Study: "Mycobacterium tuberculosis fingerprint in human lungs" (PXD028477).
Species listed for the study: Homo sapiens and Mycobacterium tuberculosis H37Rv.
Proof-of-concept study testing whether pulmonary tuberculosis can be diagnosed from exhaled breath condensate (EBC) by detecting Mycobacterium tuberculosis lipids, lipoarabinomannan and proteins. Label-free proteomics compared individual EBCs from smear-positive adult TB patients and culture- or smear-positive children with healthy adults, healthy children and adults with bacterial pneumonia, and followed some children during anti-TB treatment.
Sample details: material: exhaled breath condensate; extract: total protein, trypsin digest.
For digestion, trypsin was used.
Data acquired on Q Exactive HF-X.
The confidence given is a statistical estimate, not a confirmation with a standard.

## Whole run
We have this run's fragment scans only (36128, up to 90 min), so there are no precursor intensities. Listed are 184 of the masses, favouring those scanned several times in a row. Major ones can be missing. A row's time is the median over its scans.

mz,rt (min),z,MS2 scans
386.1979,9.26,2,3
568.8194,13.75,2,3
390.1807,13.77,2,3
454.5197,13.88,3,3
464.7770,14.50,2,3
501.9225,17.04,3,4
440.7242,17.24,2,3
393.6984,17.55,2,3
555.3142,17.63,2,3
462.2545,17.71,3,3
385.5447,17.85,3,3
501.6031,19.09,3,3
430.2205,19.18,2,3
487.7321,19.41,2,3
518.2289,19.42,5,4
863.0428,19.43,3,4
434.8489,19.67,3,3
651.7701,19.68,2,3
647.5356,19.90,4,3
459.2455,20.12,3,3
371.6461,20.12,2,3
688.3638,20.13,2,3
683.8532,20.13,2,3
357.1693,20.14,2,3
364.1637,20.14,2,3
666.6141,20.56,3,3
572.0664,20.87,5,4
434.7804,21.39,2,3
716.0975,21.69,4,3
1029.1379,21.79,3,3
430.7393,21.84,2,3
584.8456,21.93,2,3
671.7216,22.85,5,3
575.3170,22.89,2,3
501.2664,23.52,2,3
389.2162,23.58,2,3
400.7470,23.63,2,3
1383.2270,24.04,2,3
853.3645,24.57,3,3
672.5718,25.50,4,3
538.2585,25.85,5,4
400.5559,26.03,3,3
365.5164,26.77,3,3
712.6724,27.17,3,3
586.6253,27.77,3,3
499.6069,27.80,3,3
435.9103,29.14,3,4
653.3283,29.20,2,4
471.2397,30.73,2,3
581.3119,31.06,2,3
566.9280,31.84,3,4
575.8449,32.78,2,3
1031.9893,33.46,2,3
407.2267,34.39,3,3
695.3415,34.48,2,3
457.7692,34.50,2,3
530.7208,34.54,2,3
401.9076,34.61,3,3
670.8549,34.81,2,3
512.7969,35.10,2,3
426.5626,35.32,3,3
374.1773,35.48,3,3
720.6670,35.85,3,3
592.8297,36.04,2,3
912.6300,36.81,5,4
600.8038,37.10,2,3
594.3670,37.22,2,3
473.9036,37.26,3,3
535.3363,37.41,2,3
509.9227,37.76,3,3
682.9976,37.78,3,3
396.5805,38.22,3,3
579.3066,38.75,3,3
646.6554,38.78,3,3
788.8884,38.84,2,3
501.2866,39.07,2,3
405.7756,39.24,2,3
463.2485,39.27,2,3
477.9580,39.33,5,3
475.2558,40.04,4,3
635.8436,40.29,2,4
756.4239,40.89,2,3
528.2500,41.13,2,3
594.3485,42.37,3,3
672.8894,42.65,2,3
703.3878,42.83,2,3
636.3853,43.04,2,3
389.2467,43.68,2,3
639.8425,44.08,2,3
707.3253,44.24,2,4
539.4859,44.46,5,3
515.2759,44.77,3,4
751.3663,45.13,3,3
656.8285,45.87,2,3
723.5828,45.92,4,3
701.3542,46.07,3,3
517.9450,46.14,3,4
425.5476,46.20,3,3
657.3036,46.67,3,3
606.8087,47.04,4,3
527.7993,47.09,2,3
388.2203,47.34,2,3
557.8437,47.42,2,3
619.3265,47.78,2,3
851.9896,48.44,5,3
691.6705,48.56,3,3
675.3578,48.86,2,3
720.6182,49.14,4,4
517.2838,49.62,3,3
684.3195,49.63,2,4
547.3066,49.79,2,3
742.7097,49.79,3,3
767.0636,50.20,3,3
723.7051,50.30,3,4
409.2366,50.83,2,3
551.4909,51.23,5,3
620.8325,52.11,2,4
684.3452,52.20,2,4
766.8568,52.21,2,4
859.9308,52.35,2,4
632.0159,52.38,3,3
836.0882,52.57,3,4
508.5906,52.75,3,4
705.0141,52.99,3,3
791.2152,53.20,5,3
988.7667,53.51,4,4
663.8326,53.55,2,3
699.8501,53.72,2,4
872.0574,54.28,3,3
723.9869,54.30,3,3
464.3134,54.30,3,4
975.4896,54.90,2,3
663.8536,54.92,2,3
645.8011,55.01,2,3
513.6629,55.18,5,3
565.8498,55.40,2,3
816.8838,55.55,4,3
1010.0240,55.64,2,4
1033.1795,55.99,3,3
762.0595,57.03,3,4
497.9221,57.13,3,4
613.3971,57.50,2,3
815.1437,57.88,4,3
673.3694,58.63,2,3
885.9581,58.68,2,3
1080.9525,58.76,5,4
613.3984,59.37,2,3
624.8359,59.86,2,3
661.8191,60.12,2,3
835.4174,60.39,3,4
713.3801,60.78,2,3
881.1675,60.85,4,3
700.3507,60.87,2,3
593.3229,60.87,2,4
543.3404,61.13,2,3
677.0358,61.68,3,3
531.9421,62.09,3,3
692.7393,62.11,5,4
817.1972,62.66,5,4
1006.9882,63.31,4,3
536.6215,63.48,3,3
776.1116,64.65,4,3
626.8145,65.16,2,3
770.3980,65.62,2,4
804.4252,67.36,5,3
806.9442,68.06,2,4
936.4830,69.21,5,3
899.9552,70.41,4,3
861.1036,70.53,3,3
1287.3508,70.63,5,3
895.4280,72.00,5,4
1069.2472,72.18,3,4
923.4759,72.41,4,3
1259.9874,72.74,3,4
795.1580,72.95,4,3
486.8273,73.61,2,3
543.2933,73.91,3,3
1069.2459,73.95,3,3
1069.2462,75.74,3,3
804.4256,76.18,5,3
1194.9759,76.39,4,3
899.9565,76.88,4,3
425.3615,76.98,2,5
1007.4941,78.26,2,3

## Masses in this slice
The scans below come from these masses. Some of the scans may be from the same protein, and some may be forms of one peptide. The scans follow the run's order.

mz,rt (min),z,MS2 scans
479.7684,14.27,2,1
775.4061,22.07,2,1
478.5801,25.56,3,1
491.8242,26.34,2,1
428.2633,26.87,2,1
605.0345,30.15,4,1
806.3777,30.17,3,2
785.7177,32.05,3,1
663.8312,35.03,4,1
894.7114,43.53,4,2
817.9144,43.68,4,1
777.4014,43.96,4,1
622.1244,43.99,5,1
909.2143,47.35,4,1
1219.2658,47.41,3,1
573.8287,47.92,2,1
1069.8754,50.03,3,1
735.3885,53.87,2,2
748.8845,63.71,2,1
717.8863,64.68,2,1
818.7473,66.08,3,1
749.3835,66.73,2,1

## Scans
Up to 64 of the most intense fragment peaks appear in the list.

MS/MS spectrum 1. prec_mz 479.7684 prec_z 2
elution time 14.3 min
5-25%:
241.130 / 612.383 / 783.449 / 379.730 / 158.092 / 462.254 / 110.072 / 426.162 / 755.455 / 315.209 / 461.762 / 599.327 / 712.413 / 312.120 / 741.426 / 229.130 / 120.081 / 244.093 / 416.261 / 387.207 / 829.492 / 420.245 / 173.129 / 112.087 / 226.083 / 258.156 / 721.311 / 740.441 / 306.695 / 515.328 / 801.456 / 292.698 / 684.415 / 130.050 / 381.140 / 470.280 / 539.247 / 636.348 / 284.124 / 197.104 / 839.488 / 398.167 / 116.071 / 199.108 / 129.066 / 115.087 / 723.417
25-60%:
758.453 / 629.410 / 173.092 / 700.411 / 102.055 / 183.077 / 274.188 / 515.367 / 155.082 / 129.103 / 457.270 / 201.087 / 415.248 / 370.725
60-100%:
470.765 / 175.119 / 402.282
Matches:
- EAENLKVR (99%)
Peak assignments: 470.765 [prec-H2O++]; 175.119 [y1]; 402.282 [y3]; 758.453 [y6]; 629.410 [y5]; 173.092 [a2]; 102.055 [a1]; 183.077 [b2-H2O]; 274.188 [y2]; 515.367 [y4]; 201.087 [b2]; 415.248 [y7++]; 370.725 [y6-H2O++]; 612.383 [y5-NH3]; 379.730 [y6++]; 158.092 [y1-NH3]; 426.162 [b4-H2O]; 315.209 [y5++]; 312.120 [b3-H2O]; 741.426 [y6-NH3]; 244.093 [internal EN]; 829.492 [y7]; 112.087 [imm R-NH3]; 226.083 [internal EN-H2O]; 740.441 [y6-H2O]; 306.695 [y5-NH3++]; 539.247 [b5-H2O]
Probable second peptide in the scan: TRGQVGLAR, charge 2, m/z 479.28; its peaks: 258.156 [b2]; 416.261 [y4]; 515.328 [y5]; 599.327 [b6]; 700.411 [y7]; 712.413 [b7]; 783.449 [b8]

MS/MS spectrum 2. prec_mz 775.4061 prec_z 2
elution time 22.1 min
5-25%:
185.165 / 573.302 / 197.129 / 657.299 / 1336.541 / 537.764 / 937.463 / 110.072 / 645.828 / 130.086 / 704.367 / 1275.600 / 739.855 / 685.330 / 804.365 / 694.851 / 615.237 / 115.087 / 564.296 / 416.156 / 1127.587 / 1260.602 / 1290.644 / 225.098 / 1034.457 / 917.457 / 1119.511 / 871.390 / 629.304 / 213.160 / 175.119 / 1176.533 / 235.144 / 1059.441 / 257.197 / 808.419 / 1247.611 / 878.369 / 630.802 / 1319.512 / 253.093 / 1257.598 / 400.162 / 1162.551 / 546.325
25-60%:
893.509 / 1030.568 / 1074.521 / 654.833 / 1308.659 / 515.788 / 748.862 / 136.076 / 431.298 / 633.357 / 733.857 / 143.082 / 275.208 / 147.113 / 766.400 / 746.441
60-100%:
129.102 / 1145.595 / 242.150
Matches:
- AAVYN(deam)HFISDGVKK (99%)
Peak assignments: 129.102 [y1-H2O]; 1145.595 [y10]; 242.150 [b3]; 893.509 [y8]; 1030.568 [y9]; 654.833 [y11++]; 1308.659 [y11]; 515.788 [y9++]; 136.076 [imm Y]; 431.298 [y4]; 633.357 [y6]; 143.082 [b2]; 275.208 [y2]; 147.113 [y1]; 766.400 [prec-H2O++]; 746.441 [y7]; 573.302 [y10++]; 657.299 [b6]; 110.072 [imm H]; 645.828 [y11-H2O++]; 130.086 [y1-NH3]; 704.367 [y12++]; 1275.600 [b12]; 804.365 [b7]; 115.087 [a2]; 564.296 [y10-H2O++]; 416.156 [internal YN(deam)H]; 1127.587 [y10-H2O]; 1290.644 [y11-H2O]; 225.098 [internal N(deam)H-CO]; 917.457 [b8]; 1119.511 [b10]; 629.304 [b12-H2O++]; 1176.533 [b11]; 257.197 [y2-H2O]; 1247.611 [a12]; 253.093 [internal N(deam)H]; 1257.598 [b12-H2O]; 400.162 [internal N(deam)HF]; 546.325 [y5]

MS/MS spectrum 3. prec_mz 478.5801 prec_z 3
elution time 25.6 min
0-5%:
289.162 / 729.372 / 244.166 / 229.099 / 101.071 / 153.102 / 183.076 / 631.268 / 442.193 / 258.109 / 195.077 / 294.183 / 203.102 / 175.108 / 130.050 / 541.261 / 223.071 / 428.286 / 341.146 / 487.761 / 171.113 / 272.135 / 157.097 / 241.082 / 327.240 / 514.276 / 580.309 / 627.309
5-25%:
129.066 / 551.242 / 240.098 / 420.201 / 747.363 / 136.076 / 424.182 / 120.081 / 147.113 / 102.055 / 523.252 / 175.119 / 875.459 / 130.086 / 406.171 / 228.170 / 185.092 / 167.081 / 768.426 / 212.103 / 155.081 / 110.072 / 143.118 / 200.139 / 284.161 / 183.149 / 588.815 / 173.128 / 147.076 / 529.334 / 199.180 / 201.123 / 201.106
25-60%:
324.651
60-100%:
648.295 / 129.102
Matches:
- EQTTVKVPMMNR (99%)
Peak assignments: 648.295 [y5]; 324.651 [y5++]; 551.242 [y4]; 240.098 [b2-H2O]; 420.201 [y3]; 747.363 [y6]; 102.055 [a1]; 175.119 [y1]; 875.459 [y7]; 228.170 [internal VK]; 185.092 [internal TT-H2O]; 768.426 [b7-H2O]; 588.815 [y10++]; 173.128 [internal TV-CO]; 201.123 [internal TV]; 201.106 [internal PM-CO]; 289.162 [y2]; 229.099 [internal PM]; 101.071 [imm Q]; 631.268 [y5-NH3]; 442.193 [b4-H2O]; 258.109 [b2]; 203.102 [internal TT]; 175.108 [internal TT-CO]; 541.261 [b5-H2O]; 428.286 [internal TVKV]; 341.146 [b3-H2O]; 272.135 [y2-NH3]; 241.082 [b2-NH3]; 327.240 [internal VKV]

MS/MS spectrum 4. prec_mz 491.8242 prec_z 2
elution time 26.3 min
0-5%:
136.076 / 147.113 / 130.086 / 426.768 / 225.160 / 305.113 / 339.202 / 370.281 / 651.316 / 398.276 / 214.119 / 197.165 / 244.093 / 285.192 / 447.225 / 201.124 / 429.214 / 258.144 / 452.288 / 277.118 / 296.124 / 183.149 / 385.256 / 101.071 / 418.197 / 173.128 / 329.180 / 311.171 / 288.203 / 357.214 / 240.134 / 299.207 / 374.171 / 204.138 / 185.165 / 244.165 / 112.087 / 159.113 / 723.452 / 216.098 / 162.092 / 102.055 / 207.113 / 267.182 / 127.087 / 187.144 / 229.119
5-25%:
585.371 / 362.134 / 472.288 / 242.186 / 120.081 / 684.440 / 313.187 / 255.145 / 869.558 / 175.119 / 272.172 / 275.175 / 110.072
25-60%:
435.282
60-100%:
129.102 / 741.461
Matches:
- IKGVISIPR (99%)
Peak assignments: 741.461 [y7]; 435.282 [y8++]; 585.371 [y5]; 472.288 [y4]; 242.186 [b2]; 684.440 [y6]; 255.145 [y2-NH3]; 869.558 [y8]; 175.119 [y1]; 272.172 [y2]; 426.768 [y8-NH3++]; 225.160 [b2-NH3]; 370.281 [a4]; 398.276 [b4]; 285.192 [internal KGV]; 201.124 [internal IS]; 385.256 [y3]; 173.128 [internal IS-CO]; 357.214 [internal GVIS]; 299.207 [b3]; 112.087 [imm R-NH3]; 723.452 [y7-H2O]

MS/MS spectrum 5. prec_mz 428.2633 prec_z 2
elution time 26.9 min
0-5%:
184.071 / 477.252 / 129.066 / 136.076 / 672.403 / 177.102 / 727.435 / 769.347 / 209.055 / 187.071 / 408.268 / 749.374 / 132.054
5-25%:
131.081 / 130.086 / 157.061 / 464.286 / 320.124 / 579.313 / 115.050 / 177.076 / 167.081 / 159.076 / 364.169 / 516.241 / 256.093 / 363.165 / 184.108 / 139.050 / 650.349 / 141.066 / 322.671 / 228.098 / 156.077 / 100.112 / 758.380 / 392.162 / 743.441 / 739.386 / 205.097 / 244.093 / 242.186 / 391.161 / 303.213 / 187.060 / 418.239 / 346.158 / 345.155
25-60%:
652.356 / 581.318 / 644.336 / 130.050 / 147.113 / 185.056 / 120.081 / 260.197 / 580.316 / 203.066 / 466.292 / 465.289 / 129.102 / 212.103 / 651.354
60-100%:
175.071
Matches: unidentified

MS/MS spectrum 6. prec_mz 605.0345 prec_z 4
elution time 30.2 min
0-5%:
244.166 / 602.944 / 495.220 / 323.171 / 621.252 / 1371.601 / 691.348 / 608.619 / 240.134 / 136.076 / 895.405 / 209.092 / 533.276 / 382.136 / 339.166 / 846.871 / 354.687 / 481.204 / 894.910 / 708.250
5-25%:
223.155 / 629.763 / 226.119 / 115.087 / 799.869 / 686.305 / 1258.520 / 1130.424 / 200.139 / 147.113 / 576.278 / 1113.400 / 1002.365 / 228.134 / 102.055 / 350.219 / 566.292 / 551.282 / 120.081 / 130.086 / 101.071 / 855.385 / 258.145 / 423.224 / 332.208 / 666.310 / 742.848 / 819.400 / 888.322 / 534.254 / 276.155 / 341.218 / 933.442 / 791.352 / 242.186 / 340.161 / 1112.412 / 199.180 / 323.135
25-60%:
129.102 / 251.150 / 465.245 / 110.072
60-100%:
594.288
Matches:
- HLVDEPQNLIKQNC(cys)DQFEK (90%)
Peak assignments: 594.288 [b5]; 129.102 [y1-H2O]; 251.150 [b2]; 465.245 [b4]; 110.072 [imm H]; 223.155 [a2]; 629.763 [y9++]; 226.119 [internal PQ]; 799.869 [y12++]; 686.305 [y10++]; 1258.520 [y9]; 1130.424 [y8]; 200.139 [internal NL-CO]; 147.113 [y1]; 1113.400 [y8-NH3]; 1002.365 [y7]; 228.134 [internal NL]; 102.055 [imm E]; 350.219 [b3]; 566.292 [a5]; 551.282 [y4]; 120.081 [imm F]; 130.086 [y1-NH3]; 101.071 [imm Q]; 855.385 [y13-NH3++]; 258.145 [y2-H2O]; 423.224 [y3]; 332.208 [b3-H2O]; 666.310 [y5]; 742.848 [y11++]; 819.400 [b7]; 888.322 [y6]; 534.254 [y4-NH3]; 276.155 [y2]; 341.218 [internal NLI]; 933.442 [b8]; 791.352 [y12-NH3++]; 242.186 [internal IK]; 340.161 [internal PQN]; 1112.412 [y8-H2O]; 621.252 [y9-NH3++]; 1371.601 [y10]; 608.619 [y14+++]; 533.276 [y4-H2O]

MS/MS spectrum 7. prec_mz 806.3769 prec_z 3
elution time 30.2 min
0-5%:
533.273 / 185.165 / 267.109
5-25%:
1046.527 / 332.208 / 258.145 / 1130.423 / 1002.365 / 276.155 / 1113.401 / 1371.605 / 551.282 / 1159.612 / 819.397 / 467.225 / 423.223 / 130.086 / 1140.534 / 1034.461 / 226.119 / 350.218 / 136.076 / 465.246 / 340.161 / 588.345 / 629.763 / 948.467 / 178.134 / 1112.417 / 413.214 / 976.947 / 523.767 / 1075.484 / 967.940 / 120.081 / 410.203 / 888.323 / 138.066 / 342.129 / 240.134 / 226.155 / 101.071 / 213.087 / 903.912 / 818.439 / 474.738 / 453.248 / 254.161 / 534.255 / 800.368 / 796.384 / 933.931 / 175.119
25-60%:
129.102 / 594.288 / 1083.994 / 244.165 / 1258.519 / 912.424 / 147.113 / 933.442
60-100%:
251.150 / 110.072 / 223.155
Same neutral mass as scan 6, at another charge and at about the same time. Shared peaks include that scan's y3, y4, y6, y7, y8, y9, y9++ and y10.
Matches:
- HLVDEPQNLIKQNC(cys)DQFEK (90%)
Peak assignments: 251.150 [b2]; 110.072 [imm H]; 223.155 [a2]; 129.102 [y1-H2O]; 594.288 [b5]; 1083.994 [y17++]; 1258.519 [y9]; 912.424 [y14++]; 147.113 [y1]; 933.442 [b8]; 1046.527 [b9]; 332.208 [b3-H2O]; 258.145 [y2-H2O]; 1130.423 [y8]; 1002.365 [y7]; 276.155 [y2]; 1113.401 [y8-NH3]; 1371.605 [y10]; 551.282 [y4]; 1159.612 [b10]; 819.397 [b7]; 467.225 [b8++]; 423.223 [y3]; 130.086 [y1-NH3]; 1140.534 [y18++]; 1034.461 [y16++]; 226.119 [internal PQ]; 350.218 [b3]; 465.246 [b4]; 340.161 [internal PQN]; 629.763 [y9++]; 1112.417 [y8-H2O]; 976.947 [y15++]; 523.767 [b9++]; 1075.484 [y17-NH3++]; 967.940 [y15-H2O++]; 120.081 [imm F]; 410.203 [b7++]; 888.323 [y6]; 342.129 [internal DEP]; 101.071 [imm Q]; 903.912 [y14-NH3++]; 453.248 [internal PQNL]; 534.255 [y4-NH3]; 800.368 [prec-H2O+++]; 933.931 [b15++]; 533.273 [y4-H2O]

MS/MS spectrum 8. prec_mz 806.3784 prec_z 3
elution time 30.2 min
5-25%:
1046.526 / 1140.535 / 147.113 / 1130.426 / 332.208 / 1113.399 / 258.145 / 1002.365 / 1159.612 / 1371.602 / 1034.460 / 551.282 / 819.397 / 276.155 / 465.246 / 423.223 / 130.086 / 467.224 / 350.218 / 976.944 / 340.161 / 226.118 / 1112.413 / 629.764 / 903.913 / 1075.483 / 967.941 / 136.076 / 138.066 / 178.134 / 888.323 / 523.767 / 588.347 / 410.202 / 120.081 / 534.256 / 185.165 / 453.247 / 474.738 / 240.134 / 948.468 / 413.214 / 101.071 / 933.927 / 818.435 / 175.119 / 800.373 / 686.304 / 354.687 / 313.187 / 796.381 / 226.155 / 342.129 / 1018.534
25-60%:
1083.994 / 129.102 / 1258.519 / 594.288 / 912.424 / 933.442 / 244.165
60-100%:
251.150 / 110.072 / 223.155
Same neutral mass as scan 6, in a different charge state and at about the same time. Recurring here: that scan's y4, y6, y7, y8, y9, y9++, y10 and y10++.
Matches:
- HLVDEPQNLIKQNC(cys)DQFEK (90%)
Peak assignments: 251.150 [b2]; 110.072 [imm H]; 223.155 [a2]; 1083.994 [y17++]; 129.102 [y1-H2O]; 1258.519 [y9]; 594.288 [b5]; 912.424 [y14++]; 933.442 [b8]; 1046.526 [b9]; 1140.535 [y18++]; 147.113 [y1]; 1130.426 [y8]; 332.208 [b3-H2O]; 1113.399 [y8-NH3]; 258.145 [y2-H2O]; 1002.365 [y7]; 1159.612 [b10]; 1371.602 [y10]; 1034.460 [y16++]; 551.282 [y4]; 819.397 [b7]; 276.155 [y2]; 465.246 [b4]; 423.223 [y3]; 130.086 [y1-NH3]; 467.224 [b8++]; 350.218 [b3]; 976.944 [y15++]; 340.161 [internal PQN]; 226.118 [internal PQ]; 1112.413 [y8-H2O]; 629.764 [y9++]; 903.913 [y14-NH3++]; 1075.483 [y17-NH3++]; 967.941 [y15-H2O++]; 888.323 [y6]; 523.767 [b9++]; 410.202 [b7++]; 120.081 [imm F]; 534.256 [y4-NH3]; 453.247 [internal PQNL]; 101.071 [imm Q]; 933.927 [b15++]; 800.373 [prec-H2O+++]; 686.304 [y10++]; 342.129 [internal DEP]; 1018.534 [a9]

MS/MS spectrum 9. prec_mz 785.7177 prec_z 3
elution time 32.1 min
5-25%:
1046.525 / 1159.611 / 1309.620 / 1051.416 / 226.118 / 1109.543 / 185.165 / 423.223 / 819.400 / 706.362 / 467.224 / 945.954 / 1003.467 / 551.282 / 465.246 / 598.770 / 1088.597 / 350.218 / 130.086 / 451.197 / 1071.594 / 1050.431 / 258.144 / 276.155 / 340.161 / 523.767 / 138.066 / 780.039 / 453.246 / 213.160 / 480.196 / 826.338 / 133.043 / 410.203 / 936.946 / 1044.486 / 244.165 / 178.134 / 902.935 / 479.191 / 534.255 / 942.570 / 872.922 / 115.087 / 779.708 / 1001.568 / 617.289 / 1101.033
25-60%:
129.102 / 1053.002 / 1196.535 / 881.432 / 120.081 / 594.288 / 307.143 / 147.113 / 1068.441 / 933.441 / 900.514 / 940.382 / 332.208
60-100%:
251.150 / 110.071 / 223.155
Compared with scan 7, this peptide measures about 61.98 Da lighter. Shared peaks include that scan's b8++, b9, b9++, b10, y1, y2, y3 and y4. Shifted by that mass, divided by the ion's charge: that scan's b15++ to 902.935, y6 to 826.338, y7 to 940.382, y8 to 1068.441, y9 to 1196.535.
Matches:
- HLVDEPQNLIKQNC(cam)DQFEK (99%)
Peak assignments: 251.150 [b2]; 110.071 [imm H]; 223.155 [a2]; 129.102 [y1-H2O]; 1053.002 [y17++]; 1196.535 [y9]; 881.432 [y14++]; 120.081 [imm F]; 594.288 [b5]; 147.113 [y1]; 1068.441 [y8]; 933.441 [b8]; 940.382 [y7]; 332.208 [b3-H2O]; 1046.525 [b9]; 1159.611 [b10]; 1309.620 [y10]; 1051.416 [y8-NH3]; 226.118 [internal PQ]; 1109.543 [y18++]; 185.165 [internal LV-CO]; 423.223 [y3]; 819.400 [b7]; 467.224 [b8++]; 945.954 [y15++]; 1003.467 [y16++]; 551.282 [y4]; 465.246 [b4]; 598.770 [y9++]; 350.218 [b3]; 130.086 [y1-NH3]; 1050.431 [y8-H2O]; 258.144 [y2-H2O]; 276.155 [y2]; 340.161 [internal PQN]; 523.767 [b9++]; 780.039 [prec-NH3+++]; 453.246 [internal PQNL]; 213.160 [internal LV]; 826.338 [y6]; 133.043 [imm C(cam)]; 410.203 [b7++]; 936.946 [y15-H2O++]; 1044.486 [y17-NH3++]; 902.935 [b15++]; 534.255 [y4-NH3]; 872.922 [y14-NH3++]; 779.708 [prec-H2O+++]; 1101.033 [y18-NH3++]

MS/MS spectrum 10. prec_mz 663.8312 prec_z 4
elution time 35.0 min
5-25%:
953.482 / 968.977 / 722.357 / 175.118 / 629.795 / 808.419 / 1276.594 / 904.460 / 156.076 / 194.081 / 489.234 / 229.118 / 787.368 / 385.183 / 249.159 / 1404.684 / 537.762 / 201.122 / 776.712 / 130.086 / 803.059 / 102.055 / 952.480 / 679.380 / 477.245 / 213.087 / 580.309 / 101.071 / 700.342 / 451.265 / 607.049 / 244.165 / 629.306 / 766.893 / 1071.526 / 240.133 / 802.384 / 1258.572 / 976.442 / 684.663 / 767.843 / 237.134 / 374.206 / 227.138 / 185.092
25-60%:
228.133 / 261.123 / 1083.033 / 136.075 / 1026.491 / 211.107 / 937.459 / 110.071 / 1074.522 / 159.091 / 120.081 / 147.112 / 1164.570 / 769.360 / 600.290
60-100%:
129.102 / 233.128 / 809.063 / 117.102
Matches:
- VQPYLDEFQKKW(ox)HEEVEIYR (90%)
Peak assignments: 233.128 [internal PY-CO]; 809.063 [y18+++]; 228.133 [b2]; 261.123 [internal PY]; 1083.033 [y16++]; 136.075 [imm Y]; 1026.491 [y15++]; 211.107 [b2-NH3]; 937.459 [y7]; 110.071 [imm H]; 1074.522 [y8]; 159.091 [imm W]; 120.081 [imm F]; 1164.570 [y17++]; 968.977 [y14++]; 722.357 [y16+++]; 175.118 [y1]; 629.795 [y9-H2O++]; 808.419 [y6]; 1276.594 [y9]; 904.460 [y13++]; 489.234 [internal PYLD]; 229.118 [internal LD]; 1404.684 [y10]; 537.762 [y8++]; 201.122 [internal LD-CO]; 776.712 [y17+++]; 102.055 [imm E]; 679.380 [y5]; 580.309 [y4]; 101.071 [imm Q]; 451.265 [y3]; 607.049 [y18++++]; 766.893 [y11++]; 1258.572 [y9-H2O]; 684.663 [y15+++]; 374.206 [internal PYL]

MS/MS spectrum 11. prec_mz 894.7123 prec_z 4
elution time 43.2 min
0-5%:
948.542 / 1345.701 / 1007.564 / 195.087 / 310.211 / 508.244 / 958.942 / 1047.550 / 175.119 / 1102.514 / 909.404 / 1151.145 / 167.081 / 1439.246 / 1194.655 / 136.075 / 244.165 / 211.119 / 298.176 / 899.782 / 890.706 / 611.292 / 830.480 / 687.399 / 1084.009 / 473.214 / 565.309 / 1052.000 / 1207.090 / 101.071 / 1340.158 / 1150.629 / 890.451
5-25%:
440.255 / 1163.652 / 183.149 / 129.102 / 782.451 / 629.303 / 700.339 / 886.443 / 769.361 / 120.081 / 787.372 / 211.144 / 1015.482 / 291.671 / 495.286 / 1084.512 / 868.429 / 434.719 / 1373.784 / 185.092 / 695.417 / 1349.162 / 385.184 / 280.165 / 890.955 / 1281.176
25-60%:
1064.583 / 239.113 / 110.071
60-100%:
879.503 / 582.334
Matches:
- HTFSGVASVESSSGEAFHVGKTPIVGQPSIPGGPVR (99%)
Peak assignments: 879.503 [y9]; 582.334 [y6]; 1064.583 [y11]; 239.113 [b2]; 110.071 [imm H]; 440.255 [y9++]; 1163.652 [y12]; 183.149 [internal PI-CO]; 782.451 [y8]; 629.303 [b6]; 700.339 [b7]; 886.443 [b9]; 769.361 [b8-H2O]; 120.081 [imm F]; 787.372 [b8]; 211.144 [internal PI]; 1015.482 [b10]; 291.671 [y6++]; 1084.512 [b11-H2O]; 868.429 [b9-H2O]; 434.719 [b9-H2O++]; 1373.784 [y14]; 185.092 [internal PS]; 695.417 [y7]; 1349.162 [b27++]; 385.184 [b8-H2O++]; 280.165 [internal PSI-H2O]; 890.955 [prec-NH3++++ 13C2]; 1281.176 [y26++]; 948.542 [y19++]; 1345.701 [y27++]; 1007.564 [y10]; 310.211 [internal PIV]; 508.244 [b10++]; 958.942 [b19++]; 1047.550 [y11-NH3]; 175.119 [y1]; 1102.514 [b11]; 909.404 [b18++]; 167.081 [internal PS-H2O]; 211.119 [a2]; 298.176 [internal PSI]; 899.782 [b27+++]; 890.706 [prec-NH3++++ 13C]; 611.292 [b6-H2O]; 830.480 [y17++]; 687.399 [y14++]; 473.214 [b4]; 565.309 [y6-NH3]; 1207.090 [b24++]; 101.071 [imm Q]; 1340.158 [b27-H2O++]; 1150.629 [y23++]; 890.451 [prec-NH3++++]

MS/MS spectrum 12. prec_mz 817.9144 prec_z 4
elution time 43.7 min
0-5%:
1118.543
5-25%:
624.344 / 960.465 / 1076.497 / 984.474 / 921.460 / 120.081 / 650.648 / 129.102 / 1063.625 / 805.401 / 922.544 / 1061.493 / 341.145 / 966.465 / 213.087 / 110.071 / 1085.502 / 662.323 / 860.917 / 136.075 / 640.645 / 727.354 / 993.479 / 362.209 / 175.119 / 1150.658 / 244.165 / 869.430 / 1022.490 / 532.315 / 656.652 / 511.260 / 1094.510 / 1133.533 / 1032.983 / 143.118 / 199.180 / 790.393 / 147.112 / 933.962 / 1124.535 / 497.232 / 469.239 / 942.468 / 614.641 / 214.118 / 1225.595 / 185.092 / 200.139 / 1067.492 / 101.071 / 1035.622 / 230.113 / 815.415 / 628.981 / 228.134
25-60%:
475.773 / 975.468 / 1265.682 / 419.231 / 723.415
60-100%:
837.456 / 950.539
Matches: no peptide assigned

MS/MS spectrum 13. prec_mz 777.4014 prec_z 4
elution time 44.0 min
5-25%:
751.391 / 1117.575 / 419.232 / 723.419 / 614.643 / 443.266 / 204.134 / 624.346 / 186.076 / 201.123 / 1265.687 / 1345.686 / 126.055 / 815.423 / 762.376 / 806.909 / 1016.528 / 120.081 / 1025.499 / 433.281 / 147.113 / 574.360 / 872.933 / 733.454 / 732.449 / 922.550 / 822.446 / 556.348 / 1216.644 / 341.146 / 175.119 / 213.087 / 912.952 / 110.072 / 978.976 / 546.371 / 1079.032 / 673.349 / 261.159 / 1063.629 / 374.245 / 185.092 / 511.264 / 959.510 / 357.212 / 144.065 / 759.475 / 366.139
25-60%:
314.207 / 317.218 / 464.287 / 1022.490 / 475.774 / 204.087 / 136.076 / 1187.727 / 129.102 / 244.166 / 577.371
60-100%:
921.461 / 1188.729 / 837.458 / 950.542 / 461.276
Matches:
- RPQELVNLLSDPDQGVEVTGHFETAKAR (99%)
Peak assignments: 921.461 [y17++]; 837.458 [b7]; 950.542 [b8]; 314.207 [internal LLS]; 1022.490 [y19++]; 475.774 [b8++]; 751.391 [y14++]; 1117.575 [y10]; 419.232 [b7++]; 723.419 [b6]; 614.643 [y17+++]; 624.346 [b5]; 201.123 [internal LS]; 1265.687 [b11]; 1345.686 [y12]; 815.423 [y15++]; 806.909 [y15-NH3++]; 1016.528 [y9]; 120.081 [imm F]; 872.933 [y16++]; 922.550 [a8]; 822.446 [y7]; 1216.644 [y11]; 341.146 [internal PDQ]; 175.119 [y1]; 213.087 [internal DP]; 912.952 [y17-NH3++]; 110.072 [imm H]; 978.976 [y18++]; 1079.032 [y20++]; 673.349 [y12++]; 1063.629 [b9]; 185.092 [internal DP-CO]; 511.264 [b4]; 959.510 [y8]

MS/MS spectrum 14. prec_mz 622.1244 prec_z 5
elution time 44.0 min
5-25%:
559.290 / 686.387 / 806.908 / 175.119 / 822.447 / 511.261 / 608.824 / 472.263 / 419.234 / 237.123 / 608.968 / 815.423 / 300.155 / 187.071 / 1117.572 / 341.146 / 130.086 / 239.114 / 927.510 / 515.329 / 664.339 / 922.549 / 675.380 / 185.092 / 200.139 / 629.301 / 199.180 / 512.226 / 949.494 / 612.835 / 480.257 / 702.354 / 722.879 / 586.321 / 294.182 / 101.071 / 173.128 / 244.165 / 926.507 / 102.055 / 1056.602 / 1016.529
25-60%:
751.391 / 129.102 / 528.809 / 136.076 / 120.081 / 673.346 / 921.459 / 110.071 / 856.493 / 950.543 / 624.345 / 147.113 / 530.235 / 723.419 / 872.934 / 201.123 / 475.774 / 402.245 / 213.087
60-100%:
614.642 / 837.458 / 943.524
Same neutral mass as scan 13, in a different charge state and at about the same time. Shared peaks include scan 13's y9, y10, y12++, y14++, y15++, y16++, y17++ and y17+++.
Matches:
- RPQELVNLLSDPDQGVEVTGHFETAKAR (99%)
Peak assignments: 614.642 [y17+++]; 837.458 [b7]; 751.391 [y14++]; 120.081 [imm F]; 673.346 [y12++]; 921.459 [y17++]; 110.071 [imm H]; 950.543 [b8]; 624.345 [b5]; 723.419 [b6]; 872.934 [y16++]; 201.123 [internal LS]; 475.774 [b8++]; 213.087 [internal DP]; 559.290 [y10++]; 806.908 [y15-NH3++]; 175.119 [y1]; 822.447 [y7]; 511.261 [b4]; 608.824 [y11++]; 419.234 [b7++]; 815.423 [y15++]; 1117.572 [y10]; 341.146 [internal PDQ]; 664.339 [y12-H2O++]; 922.549 [a8]; 675.380 [y6]; 185.092 [internal DP-CO]; 200.139 [internal AK]; 480.257 [y8++]; 722.879 [y13++]; 101.071 [imm Q]; 173.128 [internal LS-CO]; 102.055 [imm E]; 1016.529 [y9]

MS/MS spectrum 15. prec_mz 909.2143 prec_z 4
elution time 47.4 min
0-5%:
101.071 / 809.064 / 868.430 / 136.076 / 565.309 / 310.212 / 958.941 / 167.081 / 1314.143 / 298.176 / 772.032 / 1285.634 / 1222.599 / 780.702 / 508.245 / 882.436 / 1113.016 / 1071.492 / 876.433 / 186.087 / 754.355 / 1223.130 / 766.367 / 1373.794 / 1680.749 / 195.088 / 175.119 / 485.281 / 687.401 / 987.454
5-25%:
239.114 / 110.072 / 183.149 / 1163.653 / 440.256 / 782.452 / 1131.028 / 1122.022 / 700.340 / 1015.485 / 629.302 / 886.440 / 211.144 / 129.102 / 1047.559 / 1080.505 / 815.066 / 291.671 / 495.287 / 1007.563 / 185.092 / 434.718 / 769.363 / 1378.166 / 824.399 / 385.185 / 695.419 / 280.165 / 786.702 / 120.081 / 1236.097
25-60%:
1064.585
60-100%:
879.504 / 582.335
Against scan 11, this peptide measures about 58.01 Da heavier. The peaks in common include scan 11's y8, y9, y9++, y10, y11, y12, y14 and y14++. Moved by the same mass, divided by the ion's charge: that scan's b24++ to 1236.097, b27++ to 1378.166.
Matches:
- HTFSGVASVESSSGEAFHVGK(cm)TPIVGQPSIPGGPVR (75%)
Peak assignments: 879.504 [y9]; 582.335 [y6]; 1064.585 [y11]; 239.114 [b2]; 110.072 [imm H]; 183.149 [internal PI-CO]; 1163.653 [y12]; 440.256 [y9++]; 782.452 [y8]; 1131.028 [b22++]; 1122.022 [b22-H2O++]; 700.340 [b7]; 1015.485 [b10]; 629.302 [b6]; 886.440 [b9]; 211.144 [internal PI]; 1047.559 [y11-NH3]; 1080.505 [b21++]; 291.671 [y6++]; 1007.563 [y10]; 185.092 [internal PS]; 434.718 [b9-H2O++]; 769.363 [b8-H2O]; 1378.166 [b27++]; 824.399 [b24+++]; 385.185 [b8-H2O++]; 695.419 [y7]; 280.165 [internal PSI-H2O]; 786.702 [b23+++]; 120.081 [imm F]; 1236.097 [b24++]; 101.071 [imm Q]; 868.430 [b9-H2O]; 565.309 [y6-NH3]; 310.212 [internal PIV]; 958.941 [b19++]; 167.081 [internal PS-H2O]; 1314.143 [b26++]; 298.176 [internal PSI]; 1285.634 [b25++]; 508.245 [b10++]; 1071.492 [b21-H2O++]; 876.433 [b26+++]; 186.087 [internal GQ]; 754.355 [b22+++]; 1373.794 [y14]; 1680.749 [b17]; 175.119 [y1]; 485.281 [y5]; 687.401 [y14++]; 987.454 [b20++]

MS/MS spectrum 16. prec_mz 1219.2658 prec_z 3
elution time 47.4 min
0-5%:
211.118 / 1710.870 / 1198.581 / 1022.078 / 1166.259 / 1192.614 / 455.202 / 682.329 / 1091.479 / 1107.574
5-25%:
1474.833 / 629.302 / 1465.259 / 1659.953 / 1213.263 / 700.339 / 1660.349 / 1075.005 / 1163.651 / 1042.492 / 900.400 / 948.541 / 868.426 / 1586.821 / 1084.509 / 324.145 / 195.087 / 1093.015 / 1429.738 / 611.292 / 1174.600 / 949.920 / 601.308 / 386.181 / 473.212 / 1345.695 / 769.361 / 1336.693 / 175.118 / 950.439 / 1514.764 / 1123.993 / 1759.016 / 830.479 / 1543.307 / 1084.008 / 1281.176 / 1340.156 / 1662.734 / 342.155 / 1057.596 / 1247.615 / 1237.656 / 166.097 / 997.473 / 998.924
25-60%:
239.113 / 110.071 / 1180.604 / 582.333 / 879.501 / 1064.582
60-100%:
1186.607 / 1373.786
Against scan 11, this peptide measures about 79.96 Da heavier. Shared peaks include scan 11's y9, y11, y12, y14, y17++, y19++, y26++ and y27++. Moved by the same mass, divided by the ion's charge: scan 11's b19++ to 998.924.
Matches:
- HTFSGVAS(ph)VESSSGEAFHVGKTPIVGQPSIPGGPVR (90%)
Peak assignments: 1186.607 [prec-H3PO4+++]; 1373.786 [y14]; 239.113 [b2]; 110.071 [imm H]; 582.333 [y6]; 879.501 [y9]; 1064.582 [y11]; 1474.833 [y15]; 629.302 [b6]; 1465.259 [y30-H3PO4++]; 1659.953 [y17]; 1213.263 [prec-H2O+++]; 700.339 [b7]; 1660.349 [y34-H3PO4++]; 1163.651 [y12]; 1042.492 [b21-H3PO4++]; 900.400 [b18-H3PO4++]; 948.541 [y19++]; 868.426 [b9-H3PO4]; 1586.821 [y33-H3PO4++]; 1084.509 [b11-H3PO4]; 1093.015 [b22-H3PO4++]; 1429.738 [y29-H3PO4++]; 611.292 [b6-H2O]; 601.308 [a6]; 386.181 [b3]; 473.212 [b4]; 1345.695 [y27++]; 769.361 [b8-H3PO4]; 1336.693 [y27-H2O++]; 175.118 [y1]; 1759.016 [y18]; 830.479 [y17++]; 1543.307 [y32-H3PO4++]; 1281.176 [y26++]; 1340.156 [b27-H3PO4++]; 1662.734 [b17-H3PO4]; 1057.596 [y21++]; 1247.615 [b25-H3PO4++]; 1237.656 [y25++]; 997.473 [b10-H3PO4]; 998.924 [b19++]; 211.118 [a2]; 1710.870 [y35-H3PO4++]; 1022.078 [y20++]; 455.202 [b4-H2O]; 682.329 [b7-H2O]; 1091.479 [b21++]

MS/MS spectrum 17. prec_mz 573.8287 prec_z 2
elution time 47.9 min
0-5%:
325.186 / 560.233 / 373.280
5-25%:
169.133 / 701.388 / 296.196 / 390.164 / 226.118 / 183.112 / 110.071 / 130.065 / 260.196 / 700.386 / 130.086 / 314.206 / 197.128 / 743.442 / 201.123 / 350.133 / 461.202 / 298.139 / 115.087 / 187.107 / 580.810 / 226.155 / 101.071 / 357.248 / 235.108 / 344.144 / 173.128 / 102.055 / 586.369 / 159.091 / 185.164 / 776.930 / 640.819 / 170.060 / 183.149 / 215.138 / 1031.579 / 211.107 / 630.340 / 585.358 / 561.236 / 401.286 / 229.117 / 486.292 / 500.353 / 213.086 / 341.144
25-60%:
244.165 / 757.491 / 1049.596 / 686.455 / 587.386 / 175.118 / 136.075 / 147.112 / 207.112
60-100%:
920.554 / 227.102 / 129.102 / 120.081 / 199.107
Matches:
- PEYAVSVLLR (99%)
Peak assignments: 920.554 [y8]; 227.102 [b2]; 199.107 [a2]; 757.491 [y7]; 1049.596 [y9]; 686.455 [y6]; 587.386 [y5]; 175.118 [y1]; 136.075 [imm Y]; 207.112 [internal YA-CO]; 390.164 [b3]; 461.202 [b4]; 187.107 [internal VS]; 235.108 [internal YA]; 102.055 [imm E]; 1031.579 [y9-H2O]; 401.286 [y3]; 500.353 [y4]

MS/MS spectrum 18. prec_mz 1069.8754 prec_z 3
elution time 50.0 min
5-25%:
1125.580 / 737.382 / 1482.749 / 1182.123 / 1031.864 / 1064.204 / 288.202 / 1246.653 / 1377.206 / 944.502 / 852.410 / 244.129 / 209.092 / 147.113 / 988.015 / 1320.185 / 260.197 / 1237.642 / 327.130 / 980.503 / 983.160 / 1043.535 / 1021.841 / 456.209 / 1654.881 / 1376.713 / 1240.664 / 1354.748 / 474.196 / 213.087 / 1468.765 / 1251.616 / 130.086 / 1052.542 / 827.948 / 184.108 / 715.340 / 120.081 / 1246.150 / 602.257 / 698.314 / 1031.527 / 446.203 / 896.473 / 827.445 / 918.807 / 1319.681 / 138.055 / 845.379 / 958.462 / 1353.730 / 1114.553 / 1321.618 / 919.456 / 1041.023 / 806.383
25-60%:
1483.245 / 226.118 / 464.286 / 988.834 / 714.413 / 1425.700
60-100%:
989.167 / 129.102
Matches:
- DKPDNFQLFQSPHGKDLLFKDSADGFLK (99%)
Peak assignments: 989.167 [y26+++ 13C]; 129.102 [y1-H2O]; 1483.245 [y26++ 13C]; 226.118 [b2-H2O]; 464.286 [y4]; 988.834 [y26+++]; 1425.700 [y25-NH3++]; 1125.580 [y20++]; 737.382 [y7]; 1482.749 [y26++]; 1182.123 [y21++]; 1031.864 [y27+++ 13C]; 1064.204 [prec-NH3+++]; 1246.653 [y22++ 13C]; 1377.206 [y24++ 13C]; 944.502 [y17++]; 852.410 [y8]; 244.129 [b2]; 147.113 [y1]; 988.015 [y18++]; 1320.185 [y23++ 13C]; 260.197 [y2]; 1237.642 [y22-NH3++]; 327.130 [internal PDN]; 980.503 [y9]; 1043.535 [y19-NH3++]; 456.209 [b4]; 1376.713 [y24++]; 1240.664 [y11]; 474.196 [internal PDNF]; 213.087 [internal PD]; 1468.765 [y13]; 130.086 [y1-NH3]; 827.948 [y15++ 13C]; 715.340 [internal PDNFQL]; 120.081 [imm F]; 1246.150 [y22++]; 602.257 [internal PDNFQ]; 1031.527 [y27+++]; 827.445 [y15++]; 1319.681 [y23++]; 845.379 [b7]; 958.462 [b8]; 1353.730 [y12]; 1114.553 [b19++]; 1041.023 [b18++]; 806.383 [b14++]

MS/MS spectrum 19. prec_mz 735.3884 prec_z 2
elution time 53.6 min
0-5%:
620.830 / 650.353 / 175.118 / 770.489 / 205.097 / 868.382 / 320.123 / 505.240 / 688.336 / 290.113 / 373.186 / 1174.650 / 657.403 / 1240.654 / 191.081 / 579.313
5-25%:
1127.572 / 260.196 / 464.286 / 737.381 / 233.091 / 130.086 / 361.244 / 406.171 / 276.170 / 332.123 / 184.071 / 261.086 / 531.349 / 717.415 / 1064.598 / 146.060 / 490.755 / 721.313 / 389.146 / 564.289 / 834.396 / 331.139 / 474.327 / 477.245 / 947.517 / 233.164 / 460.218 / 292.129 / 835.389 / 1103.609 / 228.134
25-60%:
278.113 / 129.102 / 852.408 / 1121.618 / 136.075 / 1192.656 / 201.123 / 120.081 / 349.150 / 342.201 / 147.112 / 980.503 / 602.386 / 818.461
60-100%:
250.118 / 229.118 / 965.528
Matches:
- NYAGVFTDAGLTLK (99%)
Peak assignments: 250.118 [a2]; 965.528 [y9]; 278.113 [b2]; 129.102 [y1-H2O]; 1121.618 [y11]; 136.075 [imm Y]; 1192.656 [y12]; 120.081 [imm F]; 349.150 [b3]; 147.112 [y1]; 602.386 [y6]; 818.461 [y8]; 260.196 [y2]; 130.086 [y1-NH3]; 361.244 [y3]; 406.171 [b4]; 332.123 [b3-NH3]; 261.086 [b2-NH3]; 531.349 [y5]; 717.415 [y7]; 1064.598 [y10]; 389.146 [b4-NH3]; 331.139 [b3-H2O]; 474.327 [y4]; 477.245 [a5]; 947.517 [y9-H2O]; 292.129 [internal YAG]; 1103.609 [y11-H2O]; 228.134 [internal AGV]; 868.382 [b8]; 505.240 [b5]; 1174.650 [y12-H2O]

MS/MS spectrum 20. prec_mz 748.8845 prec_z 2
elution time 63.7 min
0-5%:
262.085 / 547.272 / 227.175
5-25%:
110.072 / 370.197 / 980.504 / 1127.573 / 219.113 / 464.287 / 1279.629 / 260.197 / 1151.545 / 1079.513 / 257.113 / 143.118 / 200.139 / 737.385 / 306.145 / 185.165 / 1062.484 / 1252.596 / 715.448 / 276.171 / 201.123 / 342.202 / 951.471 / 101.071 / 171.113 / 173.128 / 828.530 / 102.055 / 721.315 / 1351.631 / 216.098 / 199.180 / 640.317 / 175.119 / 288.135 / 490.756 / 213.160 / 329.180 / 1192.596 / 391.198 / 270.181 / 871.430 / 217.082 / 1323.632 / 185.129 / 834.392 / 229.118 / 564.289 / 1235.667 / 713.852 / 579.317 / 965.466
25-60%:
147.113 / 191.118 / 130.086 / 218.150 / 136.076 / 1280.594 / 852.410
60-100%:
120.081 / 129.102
Compared with scan 18, the neutral mass is about 1710.85 Da lighter. Recurring here: scan 18's y1, y2, y4, y7, y8 and y9.
Matches:
- (fo)-DLLFKDSADGFLK (85%)
Peak assignments: 120.081 [imm F]; 129.102 [y1-H2O]; 147.113 [y1]; 130.086 [y1-NH3]; 852.410 [y8]; 370.197 [b3]; 980.504 [y9]; 1127.573 [y10]; 464.287 [y4]; 260.197 [y2]; 257.113 [b2]; 737.385 [y7]; 342.202 [a3]; 490.756 [y9++]; 391.198 [internal FKD]; 834.392 [y8-H2O]; 229.118 [a2]; 564.289 [y10++]; 579.317 [y5]

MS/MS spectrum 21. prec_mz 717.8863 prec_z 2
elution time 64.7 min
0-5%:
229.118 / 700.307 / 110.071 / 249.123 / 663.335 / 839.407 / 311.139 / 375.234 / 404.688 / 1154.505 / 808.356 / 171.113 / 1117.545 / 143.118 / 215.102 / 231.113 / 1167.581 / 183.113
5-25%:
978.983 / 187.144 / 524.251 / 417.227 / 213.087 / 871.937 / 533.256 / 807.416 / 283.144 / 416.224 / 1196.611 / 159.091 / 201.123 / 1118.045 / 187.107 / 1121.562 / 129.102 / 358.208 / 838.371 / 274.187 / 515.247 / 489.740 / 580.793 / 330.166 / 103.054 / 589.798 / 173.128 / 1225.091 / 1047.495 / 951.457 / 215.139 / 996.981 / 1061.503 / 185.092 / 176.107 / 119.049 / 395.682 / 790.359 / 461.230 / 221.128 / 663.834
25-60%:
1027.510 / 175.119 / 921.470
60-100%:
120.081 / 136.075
Matches:
- VTIGLLFW(diox)DGPGK (40%)
Peak assignments: 120.081 [imm F]; 159.091 [imm W]; 201.123 [b2]; 187.107 [y2-NH3]; 1121.562 [y10]; 129.102 [y1-H2O]; 358.208 [y4]; 838.371 [y7]; 173.128 [a2]; 951.457 [y8]; 183.113 [b2-H2O]

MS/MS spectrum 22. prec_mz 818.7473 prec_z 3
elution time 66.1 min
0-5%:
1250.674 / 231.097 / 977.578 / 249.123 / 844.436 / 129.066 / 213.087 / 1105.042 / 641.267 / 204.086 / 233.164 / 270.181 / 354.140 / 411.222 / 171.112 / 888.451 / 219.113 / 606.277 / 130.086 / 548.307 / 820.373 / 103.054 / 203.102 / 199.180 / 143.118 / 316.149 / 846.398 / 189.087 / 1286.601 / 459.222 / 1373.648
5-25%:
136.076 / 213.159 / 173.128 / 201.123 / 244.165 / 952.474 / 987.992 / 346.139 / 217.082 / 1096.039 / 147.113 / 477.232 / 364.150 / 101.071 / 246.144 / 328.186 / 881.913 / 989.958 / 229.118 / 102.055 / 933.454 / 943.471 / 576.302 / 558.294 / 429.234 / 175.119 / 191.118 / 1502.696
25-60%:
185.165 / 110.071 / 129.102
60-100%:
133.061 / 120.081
Matches:
- LVDTFLEDVKNLYHSEAFSIN (99%)
Peak assignments: 133.061 [y1]; 120.081 [imm F]; 185.165 [a2]; 110.071 [imm H]; 136.076 [imm Y]; 213.159 [b2]; 173.128 [internal SI-CO]; 201.123 [internal SI]; 952.474 [b16++]; 987.992 [b17++]; 346.139 [internal DTF-H2O]; 217.082 [internal DT]; 1096.039 [b19-H2O++]; 477.232 [internal DTFL]; 364.150 [internal DTF]; 246.144 [y2]; 328.186 [b3]; 229.118 [y2-NH3]; 102.055 [imm E]; 933.454 [b8]; 943.471 [b16-H2O++]; 576.302 [b5]; 558.294 [b5-H2O]; 429.234 [b4]; 191.118 [internal AF-CO]; 249.123 [internal TF]; 844.436 [b14++]; 1105.042 [b19++]; 354.140 [internal HSE]; 411.222 [b4-H2O]; 219.113 [internal AF]; 548.307 [a5]; 316.149 [y3-NH3]; 189.087 [internal DT-CO]

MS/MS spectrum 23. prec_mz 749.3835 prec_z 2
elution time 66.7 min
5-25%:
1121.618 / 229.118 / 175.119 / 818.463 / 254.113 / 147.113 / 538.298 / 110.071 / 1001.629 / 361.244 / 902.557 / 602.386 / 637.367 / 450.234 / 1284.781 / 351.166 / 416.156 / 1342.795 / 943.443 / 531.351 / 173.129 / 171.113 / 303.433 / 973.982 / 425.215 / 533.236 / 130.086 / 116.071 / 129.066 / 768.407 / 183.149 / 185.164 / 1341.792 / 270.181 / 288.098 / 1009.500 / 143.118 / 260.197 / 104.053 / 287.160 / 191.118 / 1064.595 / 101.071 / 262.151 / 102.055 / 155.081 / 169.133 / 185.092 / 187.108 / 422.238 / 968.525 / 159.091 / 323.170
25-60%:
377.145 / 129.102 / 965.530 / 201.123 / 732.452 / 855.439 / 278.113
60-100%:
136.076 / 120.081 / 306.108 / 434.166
Against scan 19, the neutral mass is about 27.99 Da heavier. Shared peaks include scan 19's y2, y3, y5, y6, y8, y9, y10 and y11. Moved by the same mass: scan 19's b2 to 306.108, b3 to 377.145, b4 to 434.166, b5 to 533.236.
Matches:
- (fo)-NYAGVFTDAGLTLK (90%)
Peak assignments: 136.076 [imm Y]; 120.081 [imm F]; 306.108 [b2]; 434.166 [b4]; 377.145 [b3]; 129.102 [y1-H2O]; 965.530 [y9]; 278.113 [a2]; 1121.618 [y11]; 818.463 [y8]; 147.113 [y1]; 361.244 [y3]; 602.386 [y6]; 416.156 [b4-H2O]; 531.351 [y5]; 171.113 [internal GL]; 533.236 [b5]; 130.086 [y1-NH3]; 129.066 [internal AG]; 288.098 [b2-H2O]; 143.118 [internal GL-CO]; 260.197 [y2]; 1064.595 [y10]; 101.071 [internal AG-CO]

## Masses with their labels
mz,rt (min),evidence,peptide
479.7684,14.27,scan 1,EAENLKVR
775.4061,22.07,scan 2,AAVYN(deam)HFISDGVKK
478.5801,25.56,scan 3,EQTTVKVPMMNR
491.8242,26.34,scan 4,IKGVISIPR
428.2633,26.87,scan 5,no label
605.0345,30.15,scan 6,HLVDEPQNLIKQNC(cys)DQFEK
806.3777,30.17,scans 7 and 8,HLVDEPQNLIKQNC(cys)DQFEK
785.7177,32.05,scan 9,HLVDEPQNLIKQNC(cam)DQFEK
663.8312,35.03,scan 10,VQPYLDEFQKKW(ox)HEEVEIYR
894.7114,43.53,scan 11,HTFSGVASVESSSGEAFHVGKTPIVGQPSIPGGPVR
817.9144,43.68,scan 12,no label
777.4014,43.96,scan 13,RPQELVNLLSDPDQGVEVTGHFETAKAR
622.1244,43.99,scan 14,RPQELVNLLSDPDQGVEVTGHFETAKAR
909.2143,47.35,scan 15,HTFSGVASVESSSGEAFHVGK(cm)TPIVGQPSIPGGPVR (uncertain)
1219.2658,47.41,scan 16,HTFSGVAS(ph)VESSSGEAFHVGKTPIVGQPSIPGGPVR
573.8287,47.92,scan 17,PEYAVSVLLR
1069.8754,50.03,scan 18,DKPDNFQLFQSPHGKDLLFKDSADGFLK
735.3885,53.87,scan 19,NYAGVFTDAGLTLK
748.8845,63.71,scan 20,(fo)-DLLFKDSADGFLK
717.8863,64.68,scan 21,VTIGLLFW(diox)DGPGK (only a guess)
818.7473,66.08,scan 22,LVDTFLEDVKNLYHSEAFSIN
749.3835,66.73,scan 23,(fo)-NYAGVFTDAGLTLK